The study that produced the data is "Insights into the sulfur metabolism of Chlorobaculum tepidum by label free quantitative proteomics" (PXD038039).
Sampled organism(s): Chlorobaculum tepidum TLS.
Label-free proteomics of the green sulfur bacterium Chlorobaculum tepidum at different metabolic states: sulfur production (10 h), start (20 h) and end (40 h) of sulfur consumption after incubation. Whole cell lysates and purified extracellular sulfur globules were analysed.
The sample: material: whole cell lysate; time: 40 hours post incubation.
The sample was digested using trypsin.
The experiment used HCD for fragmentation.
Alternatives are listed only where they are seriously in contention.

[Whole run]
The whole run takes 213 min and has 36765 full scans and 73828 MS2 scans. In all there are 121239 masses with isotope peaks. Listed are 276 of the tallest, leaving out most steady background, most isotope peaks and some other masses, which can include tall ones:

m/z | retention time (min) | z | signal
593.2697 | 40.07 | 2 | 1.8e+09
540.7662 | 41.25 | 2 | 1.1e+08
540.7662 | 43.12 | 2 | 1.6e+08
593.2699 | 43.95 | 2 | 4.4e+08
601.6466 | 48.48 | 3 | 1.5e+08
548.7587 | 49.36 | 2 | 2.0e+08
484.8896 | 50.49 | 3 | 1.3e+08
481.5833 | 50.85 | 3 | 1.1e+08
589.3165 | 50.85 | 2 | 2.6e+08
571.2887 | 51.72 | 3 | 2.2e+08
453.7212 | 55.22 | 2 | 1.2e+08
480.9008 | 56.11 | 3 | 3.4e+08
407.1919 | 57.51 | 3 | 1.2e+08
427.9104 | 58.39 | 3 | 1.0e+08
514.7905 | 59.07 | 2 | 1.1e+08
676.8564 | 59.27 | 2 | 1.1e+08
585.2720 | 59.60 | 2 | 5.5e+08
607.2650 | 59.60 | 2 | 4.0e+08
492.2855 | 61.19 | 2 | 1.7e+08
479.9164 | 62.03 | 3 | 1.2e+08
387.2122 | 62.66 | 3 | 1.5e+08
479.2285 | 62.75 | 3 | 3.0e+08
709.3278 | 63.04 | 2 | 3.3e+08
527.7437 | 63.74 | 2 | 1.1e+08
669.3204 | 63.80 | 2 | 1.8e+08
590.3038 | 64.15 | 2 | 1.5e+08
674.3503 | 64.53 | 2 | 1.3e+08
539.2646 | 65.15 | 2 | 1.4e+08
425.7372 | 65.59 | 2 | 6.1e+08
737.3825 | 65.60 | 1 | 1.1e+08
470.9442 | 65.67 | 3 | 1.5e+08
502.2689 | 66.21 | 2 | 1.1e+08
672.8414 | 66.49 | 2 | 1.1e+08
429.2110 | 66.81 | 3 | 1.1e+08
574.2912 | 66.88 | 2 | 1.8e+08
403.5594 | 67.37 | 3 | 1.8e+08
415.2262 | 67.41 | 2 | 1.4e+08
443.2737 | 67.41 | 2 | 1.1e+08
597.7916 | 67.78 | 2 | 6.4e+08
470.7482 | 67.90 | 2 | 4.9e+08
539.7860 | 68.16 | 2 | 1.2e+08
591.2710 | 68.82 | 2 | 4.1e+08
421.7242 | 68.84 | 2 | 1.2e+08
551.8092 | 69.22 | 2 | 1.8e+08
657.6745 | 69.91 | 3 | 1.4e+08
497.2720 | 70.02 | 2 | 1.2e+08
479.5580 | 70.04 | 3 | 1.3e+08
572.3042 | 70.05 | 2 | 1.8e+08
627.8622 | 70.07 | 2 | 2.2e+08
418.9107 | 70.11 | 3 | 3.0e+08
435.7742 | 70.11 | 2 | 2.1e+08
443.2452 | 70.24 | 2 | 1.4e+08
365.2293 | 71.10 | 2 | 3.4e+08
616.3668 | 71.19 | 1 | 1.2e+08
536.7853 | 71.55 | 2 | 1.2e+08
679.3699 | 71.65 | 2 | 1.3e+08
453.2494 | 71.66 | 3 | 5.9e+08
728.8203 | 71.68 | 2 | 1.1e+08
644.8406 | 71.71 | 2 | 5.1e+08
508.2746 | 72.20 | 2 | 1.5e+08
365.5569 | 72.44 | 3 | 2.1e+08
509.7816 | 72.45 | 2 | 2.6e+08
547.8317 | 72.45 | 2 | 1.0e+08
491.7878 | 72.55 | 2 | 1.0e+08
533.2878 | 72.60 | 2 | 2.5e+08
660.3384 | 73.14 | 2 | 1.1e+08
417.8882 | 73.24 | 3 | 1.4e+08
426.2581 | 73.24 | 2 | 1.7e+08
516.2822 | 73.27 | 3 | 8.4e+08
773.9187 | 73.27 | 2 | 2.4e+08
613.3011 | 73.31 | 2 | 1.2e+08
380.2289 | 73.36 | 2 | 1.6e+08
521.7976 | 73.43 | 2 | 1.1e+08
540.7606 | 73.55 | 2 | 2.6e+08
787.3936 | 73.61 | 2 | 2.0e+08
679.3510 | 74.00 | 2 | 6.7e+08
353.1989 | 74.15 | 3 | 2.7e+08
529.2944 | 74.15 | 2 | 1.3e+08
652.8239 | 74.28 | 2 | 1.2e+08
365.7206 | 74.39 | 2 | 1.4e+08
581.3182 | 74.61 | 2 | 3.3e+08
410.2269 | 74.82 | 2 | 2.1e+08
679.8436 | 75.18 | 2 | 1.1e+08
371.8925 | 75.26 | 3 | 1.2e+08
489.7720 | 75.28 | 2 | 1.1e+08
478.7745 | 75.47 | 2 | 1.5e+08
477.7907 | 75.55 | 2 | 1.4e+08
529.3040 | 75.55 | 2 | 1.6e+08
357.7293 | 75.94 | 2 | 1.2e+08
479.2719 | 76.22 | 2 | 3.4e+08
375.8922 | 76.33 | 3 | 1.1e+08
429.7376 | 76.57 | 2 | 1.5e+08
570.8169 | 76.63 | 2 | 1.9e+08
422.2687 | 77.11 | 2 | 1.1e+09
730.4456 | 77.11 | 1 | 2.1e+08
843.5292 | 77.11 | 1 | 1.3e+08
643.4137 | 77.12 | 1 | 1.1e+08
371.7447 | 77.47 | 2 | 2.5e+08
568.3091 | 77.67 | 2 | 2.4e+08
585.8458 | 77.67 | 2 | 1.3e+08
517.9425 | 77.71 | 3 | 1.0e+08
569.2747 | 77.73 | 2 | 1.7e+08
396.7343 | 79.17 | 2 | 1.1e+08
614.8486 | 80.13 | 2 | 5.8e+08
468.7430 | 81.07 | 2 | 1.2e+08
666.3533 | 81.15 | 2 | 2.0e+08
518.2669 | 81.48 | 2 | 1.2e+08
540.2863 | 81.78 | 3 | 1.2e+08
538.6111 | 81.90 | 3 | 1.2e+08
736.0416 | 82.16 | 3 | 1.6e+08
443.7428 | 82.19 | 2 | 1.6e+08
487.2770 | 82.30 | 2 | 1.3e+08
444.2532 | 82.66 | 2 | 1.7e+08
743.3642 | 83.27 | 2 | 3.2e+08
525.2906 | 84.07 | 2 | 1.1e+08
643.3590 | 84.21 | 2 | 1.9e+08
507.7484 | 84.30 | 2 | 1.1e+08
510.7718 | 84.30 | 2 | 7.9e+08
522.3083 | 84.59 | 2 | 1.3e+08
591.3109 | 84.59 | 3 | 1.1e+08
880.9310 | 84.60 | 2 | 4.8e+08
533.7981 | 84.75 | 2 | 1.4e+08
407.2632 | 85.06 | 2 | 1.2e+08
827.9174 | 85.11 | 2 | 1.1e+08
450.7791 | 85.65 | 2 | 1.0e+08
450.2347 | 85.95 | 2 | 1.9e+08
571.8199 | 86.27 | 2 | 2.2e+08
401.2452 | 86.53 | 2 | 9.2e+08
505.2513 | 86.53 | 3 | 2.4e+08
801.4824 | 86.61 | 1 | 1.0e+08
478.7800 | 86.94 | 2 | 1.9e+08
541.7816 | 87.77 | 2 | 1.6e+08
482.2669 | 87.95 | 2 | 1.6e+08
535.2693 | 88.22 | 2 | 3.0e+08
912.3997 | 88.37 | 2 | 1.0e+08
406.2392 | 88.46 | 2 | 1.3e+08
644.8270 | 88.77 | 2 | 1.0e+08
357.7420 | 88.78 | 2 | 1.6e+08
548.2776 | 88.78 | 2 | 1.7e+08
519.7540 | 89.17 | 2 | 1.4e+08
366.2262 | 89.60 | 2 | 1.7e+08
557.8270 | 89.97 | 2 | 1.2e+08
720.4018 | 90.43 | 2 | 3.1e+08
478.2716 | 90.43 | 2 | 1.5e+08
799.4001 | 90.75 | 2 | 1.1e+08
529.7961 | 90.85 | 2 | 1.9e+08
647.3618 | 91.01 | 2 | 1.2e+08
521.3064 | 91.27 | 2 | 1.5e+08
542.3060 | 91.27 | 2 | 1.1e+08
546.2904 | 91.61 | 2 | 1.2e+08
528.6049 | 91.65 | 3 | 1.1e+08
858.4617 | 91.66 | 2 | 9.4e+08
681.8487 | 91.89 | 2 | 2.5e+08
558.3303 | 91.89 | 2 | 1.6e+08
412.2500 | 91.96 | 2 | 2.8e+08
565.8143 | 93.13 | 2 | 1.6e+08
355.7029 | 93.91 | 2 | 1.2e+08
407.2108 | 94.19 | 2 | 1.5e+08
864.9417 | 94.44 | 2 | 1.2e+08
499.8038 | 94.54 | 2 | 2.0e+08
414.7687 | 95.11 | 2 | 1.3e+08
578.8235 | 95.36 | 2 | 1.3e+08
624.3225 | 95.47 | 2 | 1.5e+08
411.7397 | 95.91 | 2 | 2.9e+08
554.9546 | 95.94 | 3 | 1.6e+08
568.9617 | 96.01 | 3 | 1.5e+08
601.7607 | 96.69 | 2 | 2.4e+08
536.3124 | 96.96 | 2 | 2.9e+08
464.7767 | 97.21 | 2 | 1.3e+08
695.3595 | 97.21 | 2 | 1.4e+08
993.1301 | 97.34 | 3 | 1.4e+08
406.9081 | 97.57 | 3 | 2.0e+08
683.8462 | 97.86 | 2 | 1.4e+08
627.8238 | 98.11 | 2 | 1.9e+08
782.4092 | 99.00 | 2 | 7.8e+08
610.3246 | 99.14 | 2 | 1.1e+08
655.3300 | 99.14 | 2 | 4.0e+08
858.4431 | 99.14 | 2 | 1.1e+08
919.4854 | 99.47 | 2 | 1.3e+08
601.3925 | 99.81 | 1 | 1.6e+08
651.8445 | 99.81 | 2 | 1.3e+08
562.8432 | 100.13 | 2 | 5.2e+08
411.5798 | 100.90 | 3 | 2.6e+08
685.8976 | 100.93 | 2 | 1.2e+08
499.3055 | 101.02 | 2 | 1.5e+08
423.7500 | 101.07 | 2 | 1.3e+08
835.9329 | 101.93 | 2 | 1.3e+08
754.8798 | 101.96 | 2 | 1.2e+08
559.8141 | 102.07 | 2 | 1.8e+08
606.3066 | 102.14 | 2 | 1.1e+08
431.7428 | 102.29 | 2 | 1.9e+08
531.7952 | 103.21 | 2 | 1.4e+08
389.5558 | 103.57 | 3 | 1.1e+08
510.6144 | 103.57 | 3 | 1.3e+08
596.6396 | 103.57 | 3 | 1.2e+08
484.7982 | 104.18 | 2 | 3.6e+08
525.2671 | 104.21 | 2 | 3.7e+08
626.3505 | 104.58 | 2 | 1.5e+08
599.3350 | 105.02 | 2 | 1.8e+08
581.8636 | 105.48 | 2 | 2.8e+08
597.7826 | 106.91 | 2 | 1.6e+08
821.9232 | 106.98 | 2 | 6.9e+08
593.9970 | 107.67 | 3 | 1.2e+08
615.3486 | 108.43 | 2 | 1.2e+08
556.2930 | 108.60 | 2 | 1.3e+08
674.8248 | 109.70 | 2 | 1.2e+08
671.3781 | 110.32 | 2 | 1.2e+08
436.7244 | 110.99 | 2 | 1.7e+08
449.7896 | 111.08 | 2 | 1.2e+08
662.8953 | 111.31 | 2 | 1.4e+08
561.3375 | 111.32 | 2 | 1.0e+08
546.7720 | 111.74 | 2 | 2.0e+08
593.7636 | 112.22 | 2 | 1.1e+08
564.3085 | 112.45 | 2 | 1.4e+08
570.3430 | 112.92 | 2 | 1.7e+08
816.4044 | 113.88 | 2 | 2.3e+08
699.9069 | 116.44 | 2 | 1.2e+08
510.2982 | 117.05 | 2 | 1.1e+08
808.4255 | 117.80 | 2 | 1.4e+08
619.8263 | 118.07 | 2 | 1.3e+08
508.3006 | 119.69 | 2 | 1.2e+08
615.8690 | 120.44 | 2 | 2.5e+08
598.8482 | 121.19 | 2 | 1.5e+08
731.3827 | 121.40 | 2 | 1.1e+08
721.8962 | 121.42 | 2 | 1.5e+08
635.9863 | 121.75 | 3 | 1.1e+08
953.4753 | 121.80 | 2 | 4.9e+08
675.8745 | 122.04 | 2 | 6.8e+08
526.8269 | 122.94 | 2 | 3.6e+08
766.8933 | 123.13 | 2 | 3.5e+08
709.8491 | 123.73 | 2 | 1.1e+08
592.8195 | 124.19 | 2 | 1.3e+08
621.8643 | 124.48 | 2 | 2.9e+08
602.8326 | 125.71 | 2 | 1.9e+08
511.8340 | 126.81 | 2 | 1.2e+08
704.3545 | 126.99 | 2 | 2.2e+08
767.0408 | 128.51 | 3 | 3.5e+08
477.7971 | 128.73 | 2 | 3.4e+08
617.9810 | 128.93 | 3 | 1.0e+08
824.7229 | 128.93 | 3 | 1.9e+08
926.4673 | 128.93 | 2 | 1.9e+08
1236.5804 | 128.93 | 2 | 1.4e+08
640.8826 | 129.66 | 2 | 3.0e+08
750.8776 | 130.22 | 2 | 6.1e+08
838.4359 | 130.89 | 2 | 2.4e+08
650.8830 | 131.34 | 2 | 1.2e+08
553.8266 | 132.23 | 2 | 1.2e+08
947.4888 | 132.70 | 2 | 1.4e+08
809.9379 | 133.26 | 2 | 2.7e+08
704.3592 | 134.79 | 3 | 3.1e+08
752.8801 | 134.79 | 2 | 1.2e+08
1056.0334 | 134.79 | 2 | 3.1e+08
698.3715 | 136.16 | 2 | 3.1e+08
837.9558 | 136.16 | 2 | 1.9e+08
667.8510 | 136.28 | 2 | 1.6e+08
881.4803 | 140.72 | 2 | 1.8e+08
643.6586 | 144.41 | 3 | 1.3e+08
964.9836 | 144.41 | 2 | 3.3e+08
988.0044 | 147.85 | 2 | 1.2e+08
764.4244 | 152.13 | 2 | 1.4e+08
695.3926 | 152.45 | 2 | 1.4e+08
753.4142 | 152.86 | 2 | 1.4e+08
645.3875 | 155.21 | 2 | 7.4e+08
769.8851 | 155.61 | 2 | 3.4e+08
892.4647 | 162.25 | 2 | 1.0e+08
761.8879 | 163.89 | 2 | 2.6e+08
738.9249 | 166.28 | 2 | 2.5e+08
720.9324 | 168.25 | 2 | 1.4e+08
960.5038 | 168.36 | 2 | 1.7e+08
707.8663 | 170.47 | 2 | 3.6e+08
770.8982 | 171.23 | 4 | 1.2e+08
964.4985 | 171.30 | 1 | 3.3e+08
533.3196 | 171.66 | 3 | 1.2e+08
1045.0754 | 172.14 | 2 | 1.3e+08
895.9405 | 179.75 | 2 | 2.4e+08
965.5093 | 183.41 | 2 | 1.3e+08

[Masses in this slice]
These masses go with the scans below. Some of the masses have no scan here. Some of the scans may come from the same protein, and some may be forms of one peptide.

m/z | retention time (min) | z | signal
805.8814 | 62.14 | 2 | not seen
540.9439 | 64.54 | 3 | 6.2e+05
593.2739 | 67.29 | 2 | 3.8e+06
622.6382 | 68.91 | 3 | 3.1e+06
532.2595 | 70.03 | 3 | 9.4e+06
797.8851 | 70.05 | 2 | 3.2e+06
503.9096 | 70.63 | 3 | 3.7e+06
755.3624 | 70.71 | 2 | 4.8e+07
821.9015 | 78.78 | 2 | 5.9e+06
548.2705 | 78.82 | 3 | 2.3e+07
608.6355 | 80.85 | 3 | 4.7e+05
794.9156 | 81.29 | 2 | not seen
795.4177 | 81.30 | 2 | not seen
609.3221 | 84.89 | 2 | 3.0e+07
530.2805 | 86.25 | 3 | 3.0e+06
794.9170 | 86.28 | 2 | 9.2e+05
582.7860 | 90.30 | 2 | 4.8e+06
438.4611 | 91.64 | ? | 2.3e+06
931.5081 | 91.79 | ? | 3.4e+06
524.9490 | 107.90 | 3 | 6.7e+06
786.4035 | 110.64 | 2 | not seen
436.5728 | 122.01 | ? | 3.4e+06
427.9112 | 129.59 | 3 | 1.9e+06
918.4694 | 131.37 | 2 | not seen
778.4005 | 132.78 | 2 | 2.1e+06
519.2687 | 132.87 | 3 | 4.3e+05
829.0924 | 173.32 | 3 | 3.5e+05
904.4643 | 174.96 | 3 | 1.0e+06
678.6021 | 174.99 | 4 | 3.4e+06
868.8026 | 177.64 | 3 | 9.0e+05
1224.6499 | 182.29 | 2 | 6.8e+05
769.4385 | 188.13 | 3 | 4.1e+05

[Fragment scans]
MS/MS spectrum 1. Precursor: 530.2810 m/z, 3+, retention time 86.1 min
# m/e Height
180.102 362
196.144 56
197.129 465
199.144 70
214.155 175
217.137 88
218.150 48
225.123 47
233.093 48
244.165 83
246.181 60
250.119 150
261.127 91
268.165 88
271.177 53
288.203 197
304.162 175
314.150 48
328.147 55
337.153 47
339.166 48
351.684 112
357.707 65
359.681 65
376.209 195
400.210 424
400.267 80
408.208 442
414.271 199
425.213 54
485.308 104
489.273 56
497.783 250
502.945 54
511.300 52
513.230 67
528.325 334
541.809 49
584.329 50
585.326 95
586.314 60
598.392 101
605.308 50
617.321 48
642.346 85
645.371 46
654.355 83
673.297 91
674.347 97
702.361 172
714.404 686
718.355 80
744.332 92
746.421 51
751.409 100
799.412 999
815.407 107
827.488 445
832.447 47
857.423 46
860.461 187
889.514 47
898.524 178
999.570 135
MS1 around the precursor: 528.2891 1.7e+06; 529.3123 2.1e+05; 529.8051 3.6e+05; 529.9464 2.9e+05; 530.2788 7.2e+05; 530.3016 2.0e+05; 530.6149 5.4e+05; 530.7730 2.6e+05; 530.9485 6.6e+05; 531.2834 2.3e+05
Peak assignments: 244.165 y2 +PK; 400.267 y3 +R; 528.325 y4 +Q; 714.404 y5 +W; 357.707 y5^2+; 827.488 y6 +L; 898.524 y7 +A; 999.570 y8 +T; 617.321 y10^2+ +SM[Oxidation]; 674.347 y11^2+ +N; 511.300 y4-17; 585.326 y10-64^2+; 642.346 y11-64^2+; 225.123 b2-17; 339.166 b3-17; 425.213 b4-18; 673.297 b6-18; 744.332 b7-18; 857.423 b8-18; 214.155 a2; 584.329 internal-LWQR
Possible peptides:
  QINSM[Oxidation]TALWQRPK (99%)
From: Chaperone protein HtpG (htpG, Q8KE61)
Likely also present: NYYKEYQIAPAVK [z=3] - 246.181 y2; 414.271 y4; 485.308 y5; 598.392 y6; 889.514 y8

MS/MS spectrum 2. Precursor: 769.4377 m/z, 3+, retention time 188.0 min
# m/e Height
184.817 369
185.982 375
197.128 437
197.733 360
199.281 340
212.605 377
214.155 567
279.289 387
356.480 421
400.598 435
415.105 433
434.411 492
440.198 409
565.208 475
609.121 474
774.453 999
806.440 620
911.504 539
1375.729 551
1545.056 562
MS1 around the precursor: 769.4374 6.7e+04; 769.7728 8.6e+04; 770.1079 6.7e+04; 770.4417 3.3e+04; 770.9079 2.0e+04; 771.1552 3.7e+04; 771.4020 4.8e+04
Peak assignments: 774.453 y6; 911.504 y7 +H; 1375.729 y11; 806.440 y13^2+ +VH; 214.155 a2
Possible peptides:
  QLLNLIVHSLYTHPEIFLR (60%)
  anything else (40%)
From: Chaperone protein HtpG (htpG, Q8KE61), if the peptide is right

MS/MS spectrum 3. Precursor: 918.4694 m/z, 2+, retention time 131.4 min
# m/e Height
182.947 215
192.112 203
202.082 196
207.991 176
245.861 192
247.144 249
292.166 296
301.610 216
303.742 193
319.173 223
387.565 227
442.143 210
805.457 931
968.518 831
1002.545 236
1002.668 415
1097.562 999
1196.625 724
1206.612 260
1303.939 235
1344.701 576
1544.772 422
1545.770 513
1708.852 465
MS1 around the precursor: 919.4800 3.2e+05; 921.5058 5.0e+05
Peak assignments: 319.173 y3 +GSR; 805.457 y7; 968.518 y8 +Y; 1097.562 y9 +E; 1196.625 y10 +V; 1544.772 y13 +SNF; 292.166 b2 +KY; 202.082 internal-SN; 247.144 internal-FV; 1545.770 y13 isotope
Possible peptides:
  KYSNFVEYPIYIGSR (90%)
From: Chaperone protein HtpG (htpG, Q8KE61)

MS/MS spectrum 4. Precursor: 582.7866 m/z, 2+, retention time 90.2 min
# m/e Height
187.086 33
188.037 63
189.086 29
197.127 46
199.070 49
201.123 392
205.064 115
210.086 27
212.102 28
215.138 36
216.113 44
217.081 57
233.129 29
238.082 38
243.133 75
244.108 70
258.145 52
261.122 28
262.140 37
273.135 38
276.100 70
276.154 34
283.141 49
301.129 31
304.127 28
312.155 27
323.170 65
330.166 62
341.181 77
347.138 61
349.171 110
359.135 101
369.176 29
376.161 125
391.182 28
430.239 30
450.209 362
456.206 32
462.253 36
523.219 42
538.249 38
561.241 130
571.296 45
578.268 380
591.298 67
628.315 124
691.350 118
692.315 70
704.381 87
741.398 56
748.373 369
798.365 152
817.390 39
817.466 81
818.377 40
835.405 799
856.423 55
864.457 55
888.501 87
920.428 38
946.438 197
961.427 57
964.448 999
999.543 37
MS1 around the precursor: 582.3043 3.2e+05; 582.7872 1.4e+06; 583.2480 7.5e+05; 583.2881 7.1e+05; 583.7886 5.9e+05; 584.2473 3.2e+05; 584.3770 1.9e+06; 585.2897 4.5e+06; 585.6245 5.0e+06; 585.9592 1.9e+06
Peak assignments: 450.209 y3 +GW[Dioxidation]R; 578.268 y4 +Q; 691.350 y5 +L; 748.373 y6 +G; 835.405 y7 +S; 964.448 y8 +E; 201.123 b2 +SI; 330.166 b3 +E; 376.161 y2-17; 561.241 y4-17; 817.390 y7-18; 818.377 y7-17; 946.438 y8-18; 312.155 b3-18; 456.206 b5-18; 189.086 internal-ES-28; 199.070 internal-ES-18; 215.138 internal-IE-28; 217.081 internal-ES; 243.133 internal-IE; 258.145 internal-SGL; 276.100 internal-GW[Dioxidation]
Possible peptides:
  SIESGLQGW[Dioxidation]R (85%)
  anything else (15%)
From: Chaperone protein HtpG (htpG, Q8KE61)

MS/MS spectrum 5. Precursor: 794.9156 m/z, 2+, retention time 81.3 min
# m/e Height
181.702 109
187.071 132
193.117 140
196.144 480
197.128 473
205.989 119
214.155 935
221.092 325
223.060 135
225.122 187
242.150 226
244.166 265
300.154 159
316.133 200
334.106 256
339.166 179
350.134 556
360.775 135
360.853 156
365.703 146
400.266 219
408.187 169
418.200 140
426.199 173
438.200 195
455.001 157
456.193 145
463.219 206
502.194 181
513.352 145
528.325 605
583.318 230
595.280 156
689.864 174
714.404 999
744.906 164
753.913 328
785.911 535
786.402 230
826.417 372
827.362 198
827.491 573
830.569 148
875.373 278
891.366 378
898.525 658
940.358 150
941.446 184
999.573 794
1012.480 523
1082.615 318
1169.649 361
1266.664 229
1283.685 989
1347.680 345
Same neutral mass as scan 1, at another charge, but 5 min earlier. The peaks in common include that scan's y2, y3, y4, y5, y6, y7 and y8.
Peak assignments: 244.166 y2 +PK; 400.266 y3 +R; 528.325 y4 +Q; 714.404 y5 +W; 827.491 y6 +L; 898.525 y7 +A; 999.573 y8 +T; 1347.680 y11 +NSM[Oxidation]; 242.150 b2 +QI; 1082.615 y9-64; 1169.649 y10-64; 1283.685 y11-64; 225.122 b2-17; 339.166 b3-17; 426.199 b4-17; 214.155 a2; 785.911 parent-18^2+; 786.402 parent-17^2+
Possible peptides:
  QINSM[Oxidation]TALWQRPK (99%)
From: Chaperone protein HtpG (htpG, Q8KE61)
Likely also present: YGELIADTHAVNER [z=2] - 221.092 b2; 350.134 b3; 463.219 b4; 826.417 y7; 941.446 y8; 1012.480 y9

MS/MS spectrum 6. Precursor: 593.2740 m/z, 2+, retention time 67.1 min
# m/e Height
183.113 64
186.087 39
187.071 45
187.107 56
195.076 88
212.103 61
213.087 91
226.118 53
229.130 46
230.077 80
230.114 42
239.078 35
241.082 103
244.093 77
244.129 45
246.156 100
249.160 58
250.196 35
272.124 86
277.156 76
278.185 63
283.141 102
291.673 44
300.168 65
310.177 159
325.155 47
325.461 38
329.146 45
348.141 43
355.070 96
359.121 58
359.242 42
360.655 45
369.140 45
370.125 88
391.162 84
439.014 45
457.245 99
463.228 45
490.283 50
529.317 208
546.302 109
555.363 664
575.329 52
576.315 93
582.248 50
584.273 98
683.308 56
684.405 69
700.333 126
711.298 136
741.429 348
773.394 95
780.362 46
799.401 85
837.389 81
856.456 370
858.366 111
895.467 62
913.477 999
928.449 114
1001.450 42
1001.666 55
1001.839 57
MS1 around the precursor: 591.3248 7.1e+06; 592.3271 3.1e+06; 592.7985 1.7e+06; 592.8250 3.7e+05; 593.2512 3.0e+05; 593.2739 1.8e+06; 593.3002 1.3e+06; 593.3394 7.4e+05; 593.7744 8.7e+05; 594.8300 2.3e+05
Peak assignments: 310.177 y2 +YK; 457.245 y3 +F; 700.333 y5 +NE; 799.401 y6 +V; 928.449 y7 +E; 683.308 y5-17; 241.082 b2-17; 369.140 b3-18; 370.125 b3-17; 582.248 b5-18; 711.298 b6-18; 858.366 b7-18; 230.114 a2; 584.273 parent-18^2+
Possible peptides:
  QEEVNEFYK (99%)
From: Chaperone protein HtpG (htpG, Q8KE61)

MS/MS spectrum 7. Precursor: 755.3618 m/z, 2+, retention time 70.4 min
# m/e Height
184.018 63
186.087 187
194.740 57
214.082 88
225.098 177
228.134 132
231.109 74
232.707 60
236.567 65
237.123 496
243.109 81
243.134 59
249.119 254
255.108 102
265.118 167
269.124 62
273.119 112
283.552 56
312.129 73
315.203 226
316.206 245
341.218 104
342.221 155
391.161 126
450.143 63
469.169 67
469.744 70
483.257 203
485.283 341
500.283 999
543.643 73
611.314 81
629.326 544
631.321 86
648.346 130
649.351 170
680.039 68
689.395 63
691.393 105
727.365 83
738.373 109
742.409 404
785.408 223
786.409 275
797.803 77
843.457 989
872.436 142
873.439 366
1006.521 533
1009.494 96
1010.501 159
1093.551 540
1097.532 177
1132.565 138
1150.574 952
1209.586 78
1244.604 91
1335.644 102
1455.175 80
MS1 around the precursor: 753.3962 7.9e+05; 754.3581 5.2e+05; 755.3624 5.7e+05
Peak assignments: 500.283 y4; 629.326 y5 +E; 742.409 y6 +I; 843.457 y7 +T; 1006.521 y8 +Y; 1093.551 y9 +S; 1150.574 y10 +G; 1335.644 y12 +GQ; 483.257 y4-17; 611.314 y5-18; 1132.565 y10-18; 214.082 b3-18; 186.087 internal-GQ; 237.123 internal-YT-28; 243.109 internal-GQG; 243.134 internal-IE; 255.108 internal-SGQ-18; 265.118 internal-YT; 273.119 internal-SGQ
Possible peptides:
  SSGQGSYTIEPVER (99%)
From: Chaperone protein HtpG (htpG, Q8KE61)

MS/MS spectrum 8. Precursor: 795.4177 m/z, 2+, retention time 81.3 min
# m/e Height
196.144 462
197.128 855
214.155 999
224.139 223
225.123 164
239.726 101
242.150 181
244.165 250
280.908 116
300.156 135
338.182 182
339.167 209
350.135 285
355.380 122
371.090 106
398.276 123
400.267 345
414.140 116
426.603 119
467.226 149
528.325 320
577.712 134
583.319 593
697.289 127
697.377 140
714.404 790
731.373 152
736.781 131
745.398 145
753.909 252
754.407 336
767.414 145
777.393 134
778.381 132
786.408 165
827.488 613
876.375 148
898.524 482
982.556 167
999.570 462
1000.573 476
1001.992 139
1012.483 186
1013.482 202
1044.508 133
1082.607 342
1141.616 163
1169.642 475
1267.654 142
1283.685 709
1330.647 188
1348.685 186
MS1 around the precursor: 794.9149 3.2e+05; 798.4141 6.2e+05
Peak assignments: 244.165 y2 +PK; 400.267 y3 +R; 528.325 y4 +Q; 714.404 y5 +W; 827.488 y6 +L; 898.524 y7 +A; 999.570 y8 +T; 242.150 b2 +QI; 697.377 y5-17; 1082.607 y9-64; 1169.642 y10-64; 1283.685 y11-64; 1330.647 y11-17; 224.139 b2-18; 225.123 b2-17; 338.182 b3-18; 339.167 b3-17; 214.155 a2; 786.408 parent-17^2+; 1000.573 y8 isotope
Possible peptides:
  QINSM[Oxidation]TALWQRPK as its M+1 isotope (99%)
From: Chaperone protein HtpG (htpG, Q8KE61)

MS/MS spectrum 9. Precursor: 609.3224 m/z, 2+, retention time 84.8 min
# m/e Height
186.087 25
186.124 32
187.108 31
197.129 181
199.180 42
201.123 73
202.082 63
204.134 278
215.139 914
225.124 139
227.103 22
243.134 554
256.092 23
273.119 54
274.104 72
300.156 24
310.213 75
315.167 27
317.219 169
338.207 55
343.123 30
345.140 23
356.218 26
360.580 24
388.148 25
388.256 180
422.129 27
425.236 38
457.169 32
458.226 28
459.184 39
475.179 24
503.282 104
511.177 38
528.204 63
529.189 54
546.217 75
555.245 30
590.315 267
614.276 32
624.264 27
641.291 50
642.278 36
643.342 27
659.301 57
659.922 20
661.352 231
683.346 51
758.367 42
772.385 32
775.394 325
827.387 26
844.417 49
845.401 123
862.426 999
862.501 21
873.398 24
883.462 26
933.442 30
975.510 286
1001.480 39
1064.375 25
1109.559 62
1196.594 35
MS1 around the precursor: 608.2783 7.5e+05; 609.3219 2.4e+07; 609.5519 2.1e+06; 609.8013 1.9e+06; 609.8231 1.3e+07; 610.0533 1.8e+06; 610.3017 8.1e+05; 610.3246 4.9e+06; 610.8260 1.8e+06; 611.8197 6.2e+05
Peak assignments: 204.134 y2 +GK; 317.219 y3 +L; 388.256 y4 +A; 503.282 y5 +D; 590.315 y6 +S; 661.352 y7 +A; 775.394 y8 +N; 862.426 y9 +S; 975.510 y10 +I; 243.134 b2 +EL; 356.218 b3 +I; 186.124 y2-18; 187.108 y2-17; 643.342 y7-18; 758.367 y8-17; 844.417 y9-18; 845.401 y9-17; 225.124 b2-18; 338.207 b3-18; 425.236 b4-18; 215.139 a2; 186.087 internal-NA; 201.123 internal-IS; 202.082 internal-SN; 256.092 internal-ASD-18; 273.119 internal-SNA; 274.104 internal-ASD; 300.156 internal-DAL; 315.167 internal-ISN; 345.140 internal-ASDA; 388.148 internal-NASD
Possible peptides:
  ELISNASDALGK (99%)
From: Chaperone protein HtpG (htpG, Q8KE61)
Likely also present: ASAKPM[Oxidation]APETPAASPETVEEHIR [z=4] - 683.346 y5; 883.462 y7; 1109.559 y9; 1196.594 y10

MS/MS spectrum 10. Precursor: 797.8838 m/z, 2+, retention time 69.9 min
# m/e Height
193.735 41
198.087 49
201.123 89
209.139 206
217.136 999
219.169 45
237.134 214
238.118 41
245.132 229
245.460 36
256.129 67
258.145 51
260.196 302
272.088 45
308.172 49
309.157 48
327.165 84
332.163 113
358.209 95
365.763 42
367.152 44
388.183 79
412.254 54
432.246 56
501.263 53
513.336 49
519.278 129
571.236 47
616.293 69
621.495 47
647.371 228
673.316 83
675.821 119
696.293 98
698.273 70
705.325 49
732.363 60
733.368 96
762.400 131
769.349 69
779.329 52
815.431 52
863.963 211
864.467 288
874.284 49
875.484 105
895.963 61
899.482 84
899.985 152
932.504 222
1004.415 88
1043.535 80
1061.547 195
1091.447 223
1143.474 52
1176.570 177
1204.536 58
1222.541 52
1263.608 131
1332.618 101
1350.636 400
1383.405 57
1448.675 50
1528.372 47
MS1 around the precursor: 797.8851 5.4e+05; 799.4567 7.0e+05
Peak assignments: 260.196 y2 +LK; 432.246 y4 +GD; 519.278 y5 +S; 647.371 y6 +K; 762.400 y7 +D; 875.484 y8 +L; 932.504 y9 +G; 1061.547 y10 +E; 1176.570 y11 +D; 1263.608 y12 +S; 1350.636 y13 +S; 675.821 y13^2+; 732.363 y14^2+ +L; 245.132 b2 +ML; 332.163 b3 +S; 501.263 y5-18; 1043.535 y10-18; 1332.618 y13-18; 217.136 a2; 201.123 internal-LS; 388.183 internal-DKSG
Possible peptides:
  MLSSDEGLDKSGDLK (99%)
From: Chaperone protein HtpG (htpG, Q8KE61)

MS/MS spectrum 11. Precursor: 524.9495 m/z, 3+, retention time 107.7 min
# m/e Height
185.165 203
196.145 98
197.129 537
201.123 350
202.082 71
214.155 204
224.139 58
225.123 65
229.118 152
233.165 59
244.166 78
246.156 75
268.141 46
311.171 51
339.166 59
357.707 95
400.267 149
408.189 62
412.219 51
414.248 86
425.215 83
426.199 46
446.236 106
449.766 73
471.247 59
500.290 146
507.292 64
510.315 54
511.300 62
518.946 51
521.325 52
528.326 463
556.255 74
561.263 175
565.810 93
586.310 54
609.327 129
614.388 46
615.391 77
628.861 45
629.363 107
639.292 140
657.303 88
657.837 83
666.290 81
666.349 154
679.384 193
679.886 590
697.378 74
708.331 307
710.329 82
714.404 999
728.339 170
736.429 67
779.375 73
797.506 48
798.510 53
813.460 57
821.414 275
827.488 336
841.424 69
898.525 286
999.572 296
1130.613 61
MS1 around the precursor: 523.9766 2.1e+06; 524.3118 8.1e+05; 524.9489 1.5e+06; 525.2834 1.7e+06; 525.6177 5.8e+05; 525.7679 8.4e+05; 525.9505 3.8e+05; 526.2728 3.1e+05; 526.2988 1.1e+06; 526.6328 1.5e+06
Against scan 5, this peptide measures about 15.99 Da lighter. Shared peaks include scan 5's y2, y3, y4, y5, y6, y7 and y8.
Peak assignments: 244.166 y2 +PK; 400.267 y3 +R; 528.326 y4 +Q; 714.404 y5 +W; 357.707 y5^2+; 827.488 y6 +L; 414.248 y6^2+; 898.525 y7 +A; 449.766 y7^2+; 999.572 y8 +T; 500.290 y8^2+; 1130.613 y9 +M; 565.810 y9^2+; 609.327 y10^2+ +S; 666.349 y11^2+ +N; 510.315 y4-18; 511.300 y4-17; 697.378 y5-17; 657.837 y11-17^2+; 224.139 b2-18; 225.123 b2-17; 339.166 b3-17; 425.215 b4-18; 426.199 b4-17; 556.255 b5-18; 657.303 b6-18; 728.339 b7-18; 841.424 b8-18; 214.155 a2; 518.946 parent-18^3+; 202.082 internal-NS; 471.247 internal-WQR
Possible peptides:
  QINSMTALWQRPK (99%)
From: Chaperone protein HtpG (htpG, Q8KE61)

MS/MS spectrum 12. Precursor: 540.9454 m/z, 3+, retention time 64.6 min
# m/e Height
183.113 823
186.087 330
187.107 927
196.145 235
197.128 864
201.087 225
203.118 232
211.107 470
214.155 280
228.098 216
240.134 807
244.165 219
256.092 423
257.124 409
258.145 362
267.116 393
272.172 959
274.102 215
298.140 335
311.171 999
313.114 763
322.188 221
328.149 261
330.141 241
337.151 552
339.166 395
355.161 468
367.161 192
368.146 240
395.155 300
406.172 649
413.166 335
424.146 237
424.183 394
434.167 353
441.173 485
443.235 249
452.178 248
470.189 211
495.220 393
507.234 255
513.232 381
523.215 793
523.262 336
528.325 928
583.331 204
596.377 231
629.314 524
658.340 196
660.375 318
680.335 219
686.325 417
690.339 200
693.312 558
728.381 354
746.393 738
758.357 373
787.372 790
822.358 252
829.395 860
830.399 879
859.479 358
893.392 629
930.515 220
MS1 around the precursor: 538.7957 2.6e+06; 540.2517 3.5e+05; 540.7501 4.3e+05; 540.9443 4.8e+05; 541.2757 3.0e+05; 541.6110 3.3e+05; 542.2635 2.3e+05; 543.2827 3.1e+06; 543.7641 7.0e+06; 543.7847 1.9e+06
Peak assignments: 244.165 y2 +PK; 528.325 y4 +QR; 746.393 y5 +W[Dioxidation]; 859.479 y6 +L; 930.515 y7 +A; 690.339 y11^2+; 658.340 y11-64^2+; 339.166 b3-17; 214.155 a2
Possible peptides:
  QINSM[Oxidation]TALW[Dioxidation]QRPK (40%)
  anything else (60%)
From: Chaperone protein HtpG (htpG, Q8KE61), if the peptide is right

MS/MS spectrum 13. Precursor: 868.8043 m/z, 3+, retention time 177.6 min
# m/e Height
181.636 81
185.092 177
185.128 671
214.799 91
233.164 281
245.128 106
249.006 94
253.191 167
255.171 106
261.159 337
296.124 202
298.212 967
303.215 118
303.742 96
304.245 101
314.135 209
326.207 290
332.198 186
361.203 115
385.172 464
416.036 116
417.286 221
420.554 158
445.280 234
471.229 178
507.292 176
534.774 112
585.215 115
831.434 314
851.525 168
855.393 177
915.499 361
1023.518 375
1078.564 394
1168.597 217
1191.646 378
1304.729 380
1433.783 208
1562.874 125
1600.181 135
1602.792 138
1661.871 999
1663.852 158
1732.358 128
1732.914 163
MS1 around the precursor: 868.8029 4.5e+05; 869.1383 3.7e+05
Peak assignments: 303.215 y2 +KR; 915.499 y8; 1078.564 y9 +Y; 1191.646 y10 +L; 1304.729 y11 +L; 1433.783 y12 +E; 1661.871 y14 +PM; 831.434 y14^2+; 1732.914 y15 +A; 1023.518 y18^2+ +PSE; 185.128 b2 +AL; 298.212 b3 +L; 445.280 b4 +F; 417.286 a4; 185.092 internal-PS; 233.164 internal-LF-28; 261.159 internal-LF; 296.124 internal-PSE-18; 314.135 internal-PSE; 385.172 internal-PSEA; 471.229 internal-PMEL
Possible peptides:
  ALLFIPSEAPMELLYNQGALEKR as its M+1 isotope (99%)
From: Chaperone protein HtpG (htpG, Q8KE61)

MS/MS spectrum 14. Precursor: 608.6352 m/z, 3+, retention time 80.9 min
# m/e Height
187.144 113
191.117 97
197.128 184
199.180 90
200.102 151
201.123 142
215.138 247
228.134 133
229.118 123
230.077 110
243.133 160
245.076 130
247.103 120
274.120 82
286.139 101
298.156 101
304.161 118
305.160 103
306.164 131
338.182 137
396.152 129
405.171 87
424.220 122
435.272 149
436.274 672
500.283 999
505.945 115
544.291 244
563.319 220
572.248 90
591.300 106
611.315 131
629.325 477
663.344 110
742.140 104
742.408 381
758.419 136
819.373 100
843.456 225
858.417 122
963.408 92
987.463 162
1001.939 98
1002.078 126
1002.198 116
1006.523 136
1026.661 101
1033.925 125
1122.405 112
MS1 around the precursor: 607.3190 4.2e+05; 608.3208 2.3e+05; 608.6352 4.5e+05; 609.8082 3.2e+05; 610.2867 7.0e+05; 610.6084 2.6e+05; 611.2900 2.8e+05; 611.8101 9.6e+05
Relative to scan 7, the neutral mass is about 314.17 Da heavier. The peaks in common include that scan's y4, y5, y6, y7 and y8.
Peak assignments: 304.161 y2 +ER; 500.283 y4 +PV; 629.325 y5 +E; 742.408 y6 +I; 843.456 y7 +T; 1006.523 y8 +Y; 611.315 y5-18; 306.164 y5-18^2+; 298.156 b2-17
Possible peptides:
  WKSSGQGSYTIEPVER (90%)
From: Chaperone protein HtpG (htpG, Q8KE61)

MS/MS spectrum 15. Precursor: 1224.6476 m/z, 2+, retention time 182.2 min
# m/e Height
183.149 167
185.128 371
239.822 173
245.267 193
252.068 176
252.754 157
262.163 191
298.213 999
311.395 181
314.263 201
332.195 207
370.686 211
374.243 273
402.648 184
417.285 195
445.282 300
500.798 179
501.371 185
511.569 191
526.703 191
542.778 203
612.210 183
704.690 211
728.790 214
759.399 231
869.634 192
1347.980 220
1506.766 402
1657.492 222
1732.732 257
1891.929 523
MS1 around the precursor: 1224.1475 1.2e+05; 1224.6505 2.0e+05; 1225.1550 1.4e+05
Peak assignments: 759.399 y7; 185.128 b2 +AL; 298.213 b3 +L; 445.282 b4 +F; 417.285 a4; 374.243 internal-LLF
Possible peptides:
  ALLFIPSEAPMELLYNQGALEK as its M+1 isotope (55%)
  anything else (45%)
From: Chaperone protein HtpG (htpG, Q8KE61), if the peptide is right

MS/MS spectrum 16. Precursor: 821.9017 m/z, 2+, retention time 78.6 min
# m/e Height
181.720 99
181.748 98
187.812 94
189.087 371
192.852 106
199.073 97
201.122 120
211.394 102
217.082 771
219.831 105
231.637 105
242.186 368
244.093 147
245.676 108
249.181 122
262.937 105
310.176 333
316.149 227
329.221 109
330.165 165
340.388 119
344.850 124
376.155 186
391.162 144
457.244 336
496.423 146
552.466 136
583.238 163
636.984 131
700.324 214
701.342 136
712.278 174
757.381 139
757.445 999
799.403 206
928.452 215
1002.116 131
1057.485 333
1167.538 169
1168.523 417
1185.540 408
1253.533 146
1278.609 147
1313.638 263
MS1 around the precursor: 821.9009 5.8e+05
Against scan 6, the neutral mass is about 457.26 Da heavier. The peaks in common include that scan's y2, y3, y5 and y6.
Peak assignments: 310.176 y2 +YK; 457.244 y3 +F; 700.324 y5 +NE; 799.403 y6 +V; 1057.485 y8 +EE; 1185.540 y9 +Q; 1313.638 y10 +K; 217.082 b2 +SE; 330.165 b3 +L; 1167.538 y9-18; 1168.523 y9-17; 199.073 b2-18; 189.087 a2; 242.186 internal-LK; 244.093 internal-NE; 391.162 internal-NEF
Possible peptides:
  SELKQEEVNEFYK (99%)
From: Chaperone protein HtpG (htpG, Q8KE61)

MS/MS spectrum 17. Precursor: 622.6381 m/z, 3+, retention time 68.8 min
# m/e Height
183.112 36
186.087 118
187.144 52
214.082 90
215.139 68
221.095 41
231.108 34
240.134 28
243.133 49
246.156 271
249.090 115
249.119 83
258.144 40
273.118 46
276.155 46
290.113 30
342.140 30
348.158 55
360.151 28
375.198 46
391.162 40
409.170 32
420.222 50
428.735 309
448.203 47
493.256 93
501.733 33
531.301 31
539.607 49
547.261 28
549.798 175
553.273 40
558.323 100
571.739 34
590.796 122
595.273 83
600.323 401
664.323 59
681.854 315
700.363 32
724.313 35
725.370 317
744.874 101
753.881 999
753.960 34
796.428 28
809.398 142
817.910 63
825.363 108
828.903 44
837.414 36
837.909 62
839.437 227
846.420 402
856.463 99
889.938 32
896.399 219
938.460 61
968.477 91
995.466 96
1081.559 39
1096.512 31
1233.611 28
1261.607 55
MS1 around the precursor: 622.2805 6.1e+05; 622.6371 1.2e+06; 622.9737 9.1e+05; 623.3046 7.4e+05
Peak assignments: 246.156 y2 +AR; 375.198 y3 +E; 531.301 y4 +R; 856.463 y7 +PVE; 428.735 y7^2+; 493.256 y8^2+ +E; 549.798 y9^2+ +I; 600.323 y10^2+ +T; 681.854 y11^2+ +Y; 725.370 y12^2+ +S; 753.881 y13^2+ +G; 817.910 y14^2+ +Q; 846.420 y15^2+ +G; 889.938 y16^2+ +S; 360.151 b4; 839.437 y7-17; 420.222 y7-17^2+; 968.477 y8-17; 1081.559 y9-17; 744.874 y13-18^2+; 809.398 y14-17^2+; 837.414 y15-18^2+; 837.909 y15-17^2+; 214.082 b3-18; 342.140 b4-18; 186.087 internal-GQ; 187.144 internal-TI-28; 215.139 internal-TI; 243.133 internal-IE; 273.118 internal-SGQ; 409.170 internal-GSYT
Possible peptides:
  SSGQGSYTIEPVEREAR (99%)
From: Chaperone protein HtpG (htpG, Q8KE61)

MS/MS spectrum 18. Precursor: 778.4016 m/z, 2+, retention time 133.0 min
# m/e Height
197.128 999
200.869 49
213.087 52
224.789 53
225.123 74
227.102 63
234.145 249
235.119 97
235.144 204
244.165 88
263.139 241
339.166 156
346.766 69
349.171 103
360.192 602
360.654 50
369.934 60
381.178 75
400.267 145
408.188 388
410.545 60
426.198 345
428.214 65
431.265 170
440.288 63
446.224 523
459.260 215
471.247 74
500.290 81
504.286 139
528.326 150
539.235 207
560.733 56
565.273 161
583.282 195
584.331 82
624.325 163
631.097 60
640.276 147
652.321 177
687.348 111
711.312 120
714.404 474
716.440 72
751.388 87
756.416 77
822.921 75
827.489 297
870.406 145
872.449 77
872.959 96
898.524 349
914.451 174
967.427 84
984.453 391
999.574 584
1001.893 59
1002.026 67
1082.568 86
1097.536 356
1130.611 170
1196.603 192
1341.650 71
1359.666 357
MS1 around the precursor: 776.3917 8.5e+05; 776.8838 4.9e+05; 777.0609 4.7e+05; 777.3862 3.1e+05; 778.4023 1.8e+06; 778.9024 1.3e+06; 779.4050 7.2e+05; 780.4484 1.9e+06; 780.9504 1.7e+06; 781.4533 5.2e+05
Relative to scan 11, the neutral mass is about 17.04 Da lighter. Shared peaks include scan 11's y3, y4, y5, y6, y7, y8, y8^2+ and y9.
Peak assignments: 244.165 y2 +PK; 400.267 y3 +R; 528.326 y4 +Q; 714.404 y5 +W; 827.489 y6 +L; 898.524 y7 +A; 999.574 y8 +T; 500.290 y8^2+; 1130.611 y9 +M; 225.123 b2 +[Gln->pyro-Glu]-QI; 339.166 b3 +N; 426.198 b4 +S; 408.188 b4-18; 640.276 b6-18; 711.312 b7-18; 197.128 a2; 471.247 internal-WQR; 584.331 internal-LWQR
Possible peptides:
  [Gln->pyro-Glu]-QINSMTALWQRPK (90%)
From: Chaperone protein HtpG (htpG, Q8KE61)

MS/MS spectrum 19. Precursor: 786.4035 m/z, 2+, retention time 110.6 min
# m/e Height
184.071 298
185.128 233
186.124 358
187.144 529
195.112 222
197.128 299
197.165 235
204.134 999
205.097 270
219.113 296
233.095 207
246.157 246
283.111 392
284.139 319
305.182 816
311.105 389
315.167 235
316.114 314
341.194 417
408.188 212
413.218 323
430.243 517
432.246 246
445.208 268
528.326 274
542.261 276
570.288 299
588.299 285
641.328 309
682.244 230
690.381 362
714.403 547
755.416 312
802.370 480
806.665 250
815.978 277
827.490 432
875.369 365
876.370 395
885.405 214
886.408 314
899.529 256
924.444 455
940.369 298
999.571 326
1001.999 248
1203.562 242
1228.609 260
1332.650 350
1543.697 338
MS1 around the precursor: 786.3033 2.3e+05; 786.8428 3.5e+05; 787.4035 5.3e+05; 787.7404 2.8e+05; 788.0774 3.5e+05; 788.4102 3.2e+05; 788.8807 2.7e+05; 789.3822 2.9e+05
Relative to scan 18, the neutral mass is about 16.00 Da heavier. Shared peaks include scan 18's y4, y5, y6 and y8.
Peak assignments: 528.326 y4; 714.403 y5 +W; 827.490 y6 +L; 999.571 y8 +TA; 408.188 b4-18; 197.128 a2
Possible peptides:
  [Gln->pyro-Glu]-QINSM[Oxidation]TALWQRPK (90%)
From: Chaperone protein HtpG (htpG, Q8KE61)

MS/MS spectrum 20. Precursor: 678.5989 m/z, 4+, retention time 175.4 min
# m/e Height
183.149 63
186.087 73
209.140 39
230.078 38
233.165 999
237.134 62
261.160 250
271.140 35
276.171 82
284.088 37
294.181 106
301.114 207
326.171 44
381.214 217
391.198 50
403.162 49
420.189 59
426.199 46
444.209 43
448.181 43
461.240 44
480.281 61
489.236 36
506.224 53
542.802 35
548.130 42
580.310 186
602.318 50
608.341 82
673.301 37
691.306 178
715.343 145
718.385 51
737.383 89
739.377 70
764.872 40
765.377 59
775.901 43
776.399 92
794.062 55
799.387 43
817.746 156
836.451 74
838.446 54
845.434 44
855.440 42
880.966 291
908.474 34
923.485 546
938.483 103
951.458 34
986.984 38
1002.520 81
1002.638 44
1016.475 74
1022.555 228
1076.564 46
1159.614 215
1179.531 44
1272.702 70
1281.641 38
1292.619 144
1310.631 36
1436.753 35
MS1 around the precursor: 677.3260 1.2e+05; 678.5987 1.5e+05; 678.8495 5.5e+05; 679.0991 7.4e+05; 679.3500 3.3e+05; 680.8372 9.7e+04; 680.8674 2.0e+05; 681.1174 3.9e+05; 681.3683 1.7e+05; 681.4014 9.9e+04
Peak assignments: 294.181 y2 +FK; 381.214 y3 +S; 480.281 y4 +V; 608.341 y6 +GA; 737.383 y7 +E; 836.451 y8 +V; 923.485 y9 +S; 1022.555 y10 +V; 1159.614 y11 +H; 580.310 y11^2+; 1272.702 y12 +L; 718.385 y13^2+ +Y; 775.901 y14^2+ +D; 880.966 y16^2+ +PL; 1002.520 y18^2+ +KD; 794.062 y21^3+ +NDF; 817.746 y22^3+ +A; 855.440 y23^3+ +I; 261.160 b2 +FI; 951.458 b8; 276.171 y2-18; 691.306 b6-17; 233.165 a2; 186.087 internal-AN; 209.140 internal-HV-28; 230.078 internal-ND; 237.134 internal-HV; 301.114 internal-AND; 326.171 internal-DPL; 391.198 internal-DFK; 448.181 internal-ANDF; 489.236 internal-PLDY; 506.224 internal-DFKD; 602.318 internal-PLDYL; 739.377 internal-PLDYLH
Possible peptides:
  FIANDFKDPLDYLHVSVEGAVSFK (99%)
From: Chaperone protein HtpG (htpG, Q8KE61)

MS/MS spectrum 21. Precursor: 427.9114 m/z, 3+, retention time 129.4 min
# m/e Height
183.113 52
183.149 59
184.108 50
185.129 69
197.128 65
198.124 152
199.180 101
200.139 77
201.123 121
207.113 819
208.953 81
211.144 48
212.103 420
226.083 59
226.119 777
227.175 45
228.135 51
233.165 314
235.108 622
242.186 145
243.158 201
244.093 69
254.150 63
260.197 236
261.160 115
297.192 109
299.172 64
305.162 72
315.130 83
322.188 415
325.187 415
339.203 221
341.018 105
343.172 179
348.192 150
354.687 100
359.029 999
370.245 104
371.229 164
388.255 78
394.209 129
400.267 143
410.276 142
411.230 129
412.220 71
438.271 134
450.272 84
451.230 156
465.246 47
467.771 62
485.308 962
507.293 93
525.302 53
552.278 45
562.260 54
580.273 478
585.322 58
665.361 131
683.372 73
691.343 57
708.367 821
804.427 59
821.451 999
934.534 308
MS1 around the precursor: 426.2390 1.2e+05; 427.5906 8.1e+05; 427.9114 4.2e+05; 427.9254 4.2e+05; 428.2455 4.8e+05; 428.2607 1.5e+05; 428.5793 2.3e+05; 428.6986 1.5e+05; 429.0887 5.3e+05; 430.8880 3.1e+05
Peak assignments: 322.188 y2 +FR; 451.230 y3 +E; 226.119 y3^2+; 580.273 y4 +E; 708.367 y5 +K; 354.687 y5^2+; 821.451 y6 +L; 411.230 y6^2+; 934.534 y7 +I; 467.771 y7^2+; 201.123 b2 +IS; 348.192 b3 +F; 305.162 y2-17; 562.260 y4-18; 691.343 y5-17; 804.427 y6-17; 183.113 b2-18; 371.229 internal-LKE
Possible peptides:
  ISFILKEEFR (99%)
From: Chaperone protein HtpG (htpG, Q8KE61)

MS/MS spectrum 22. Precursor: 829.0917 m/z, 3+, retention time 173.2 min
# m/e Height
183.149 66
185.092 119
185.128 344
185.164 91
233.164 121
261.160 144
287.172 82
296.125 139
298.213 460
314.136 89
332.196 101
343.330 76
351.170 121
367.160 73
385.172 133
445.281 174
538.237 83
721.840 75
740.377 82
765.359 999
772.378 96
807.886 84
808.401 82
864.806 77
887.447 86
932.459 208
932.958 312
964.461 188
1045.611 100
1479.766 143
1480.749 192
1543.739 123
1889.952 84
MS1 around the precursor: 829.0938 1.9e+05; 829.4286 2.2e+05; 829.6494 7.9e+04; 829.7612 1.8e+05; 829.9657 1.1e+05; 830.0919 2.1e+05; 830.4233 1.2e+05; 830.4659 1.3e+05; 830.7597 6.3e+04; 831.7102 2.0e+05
Peak assignments: 1543.739 y13; 772.378 y13^2+; 807.886 y14^2+ +A; 964.461 y17^2+ +PSE; 185.128 b2 +AL; 298.213 b3 +L; 445.281 b4 +F; 740.377 y13-64^2+; 932.459 y17-64^2+; 296.125 internal-PSE-18; 314.136 internal-PSE; 385.172 internal-PSEA; 932.958 y17-64^2+ isotope
Possible peptides:
  ALLFIPSEAPM[Oxidation]ELLYNQGALEK with a sodium ion in place of a proton (+21.982 Da); the site is not settled (40%)
  anything else (60%)
From: Chaperone protein HtpG (htpG, Q8KE61), if the peptide is right

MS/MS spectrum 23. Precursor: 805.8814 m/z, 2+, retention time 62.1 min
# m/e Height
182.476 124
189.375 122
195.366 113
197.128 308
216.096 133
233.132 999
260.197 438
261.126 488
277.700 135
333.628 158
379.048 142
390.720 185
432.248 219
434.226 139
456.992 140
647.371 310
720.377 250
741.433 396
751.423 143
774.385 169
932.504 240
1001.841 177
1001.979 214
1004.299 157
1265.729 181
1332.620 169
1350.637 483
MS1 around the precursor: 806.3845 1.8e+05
Against scan 10, the neutral mass is about 16.00 Da heavier. The peaks in common include scan 10's y2, y4, y6, y9 and y13. Moved by the same mass: that scan's b2 to 261.126.
Peak assignments: 260.197 y2 +LK; 432.248 y4 +GD; 647.371 y6 +KS; 932.504 y9 +GLD; 1350.637 y13; 261.126 b2 +M[Oxidation]L; 1332.620 y13-18; 197.128 b2-64; 233.132 a2
Possible peptides:
  M[Oxidation]LSSDEGLDKSGDLK (90%)
From: Chaperone protein HtpG (htpG, Q8KE61)

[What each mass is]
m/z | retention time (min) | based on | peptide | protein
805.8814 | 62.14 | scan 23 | M[Oxidation]LSSDEGLDKSGDLK | htpG
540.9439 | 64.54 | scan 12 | QINSM[Oxidation]TALW[Dioxidation]QRPK (only a guess) | htpG, if the peptide is right
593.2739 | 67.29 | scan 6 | QEEVNEFYK | htpG
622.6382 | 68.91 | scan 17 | SSGQGSYTIEPVEREAR | htpG
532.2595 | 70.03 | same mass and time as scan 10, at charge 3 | MLSSDEGLDKSGDLK | htpG
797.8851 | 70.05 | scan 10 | MLSSDEGLDKSGDLK | htpG
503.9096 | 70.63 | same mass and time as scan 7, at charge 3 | SSGQGSYTIEPVER | htpG
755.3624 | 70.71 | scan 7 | SSGQGSYTIEPVER | htpG
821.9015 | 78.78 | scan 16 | SELKQEEVNEFYK | htpG
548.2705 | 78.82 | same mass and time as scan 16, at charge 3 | SELKQEEVNEFYK | htpG
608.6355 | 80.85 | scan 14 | WKSSGQGSYTIEPVER | htpG
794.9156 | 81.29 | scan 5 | QINSM[Oxidation]TALWQRPK | htpG
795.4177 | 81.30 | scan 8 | QINSM[Oxidation]TALWQRPK as its M+1 isotope | htpG
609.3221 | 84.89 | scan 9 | ELISNASDALGK | htpG
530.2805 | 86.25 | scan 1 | QINSM[Oxidation]TALWQRPK | htpG
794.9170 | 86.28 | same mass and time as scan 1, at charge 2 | QINSM[Oxidation]TALWQRPK | htpG
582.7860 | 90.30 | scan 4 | SIESGLQGW[Dioxidation]R | htpG
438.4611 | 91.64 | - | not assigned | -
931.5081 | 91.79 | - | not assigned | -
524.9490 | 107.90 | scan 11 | QINSMTALWQRPK | htpG
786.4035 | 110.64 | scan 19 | [Gln->pyro-Glu]-QINSM[Oxidation]TALWQRPK | htpG
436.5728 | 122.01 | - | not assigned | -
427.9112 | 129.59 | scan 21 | ISFILKEEFR | htpG
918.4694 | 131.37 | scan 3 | KYSNFVEYPIYIGSR | htpG
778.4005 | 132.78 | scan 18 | [Gln->pyro-Glu]-QINSMTALWQRPK | htpG
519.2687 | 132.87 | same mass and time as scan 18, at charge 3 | [Gln->pyro-Glu]-QINSMTALWQRPK | htpG
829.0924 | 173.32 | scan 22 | ALLFIPSEAPM[Oxidation]ELLYNQGALEK and a sodium ion in place of a proton (+21.982 Da), position not fixed by the fragments (only a guess) | htpG, if the peptide is right
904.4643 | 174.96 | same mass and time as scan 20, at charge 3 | FIANDFKDPLDYLHVSVEGAVSFK | htpG
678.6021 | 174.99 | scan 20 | FIANDFKDPLDYLHVSVEGAVSFK | htpG
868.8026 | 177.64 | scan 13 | ALLFIPSEAPMELLYNQGALEKR as its M+1 isotope | htpG
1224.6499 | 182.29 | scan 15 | ALLFIPSEAPMELLYNQGALEK as its M+1 isotope (uncertain) | htpG, if the peptide is right
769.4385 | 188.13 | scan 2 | QLLNLIVHSLYTHPEIFLR (uncertain) | htpG, if the peptide is right

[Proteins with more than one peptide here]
- Scans 1, 3, 4, 5, 6, 7, 8, 9, 10, 11, 13, 14, 16, 17, 18, 19, 20, 21 and 23: 13 peptides of Chaperone protein HtpG (htpG, Q8KE61). These scans cover residues 39-50, 55-69, 152-180, 184-193 and 207-294 of its 629 residues. Scans 2, 12, 15 and 22 may belong here too.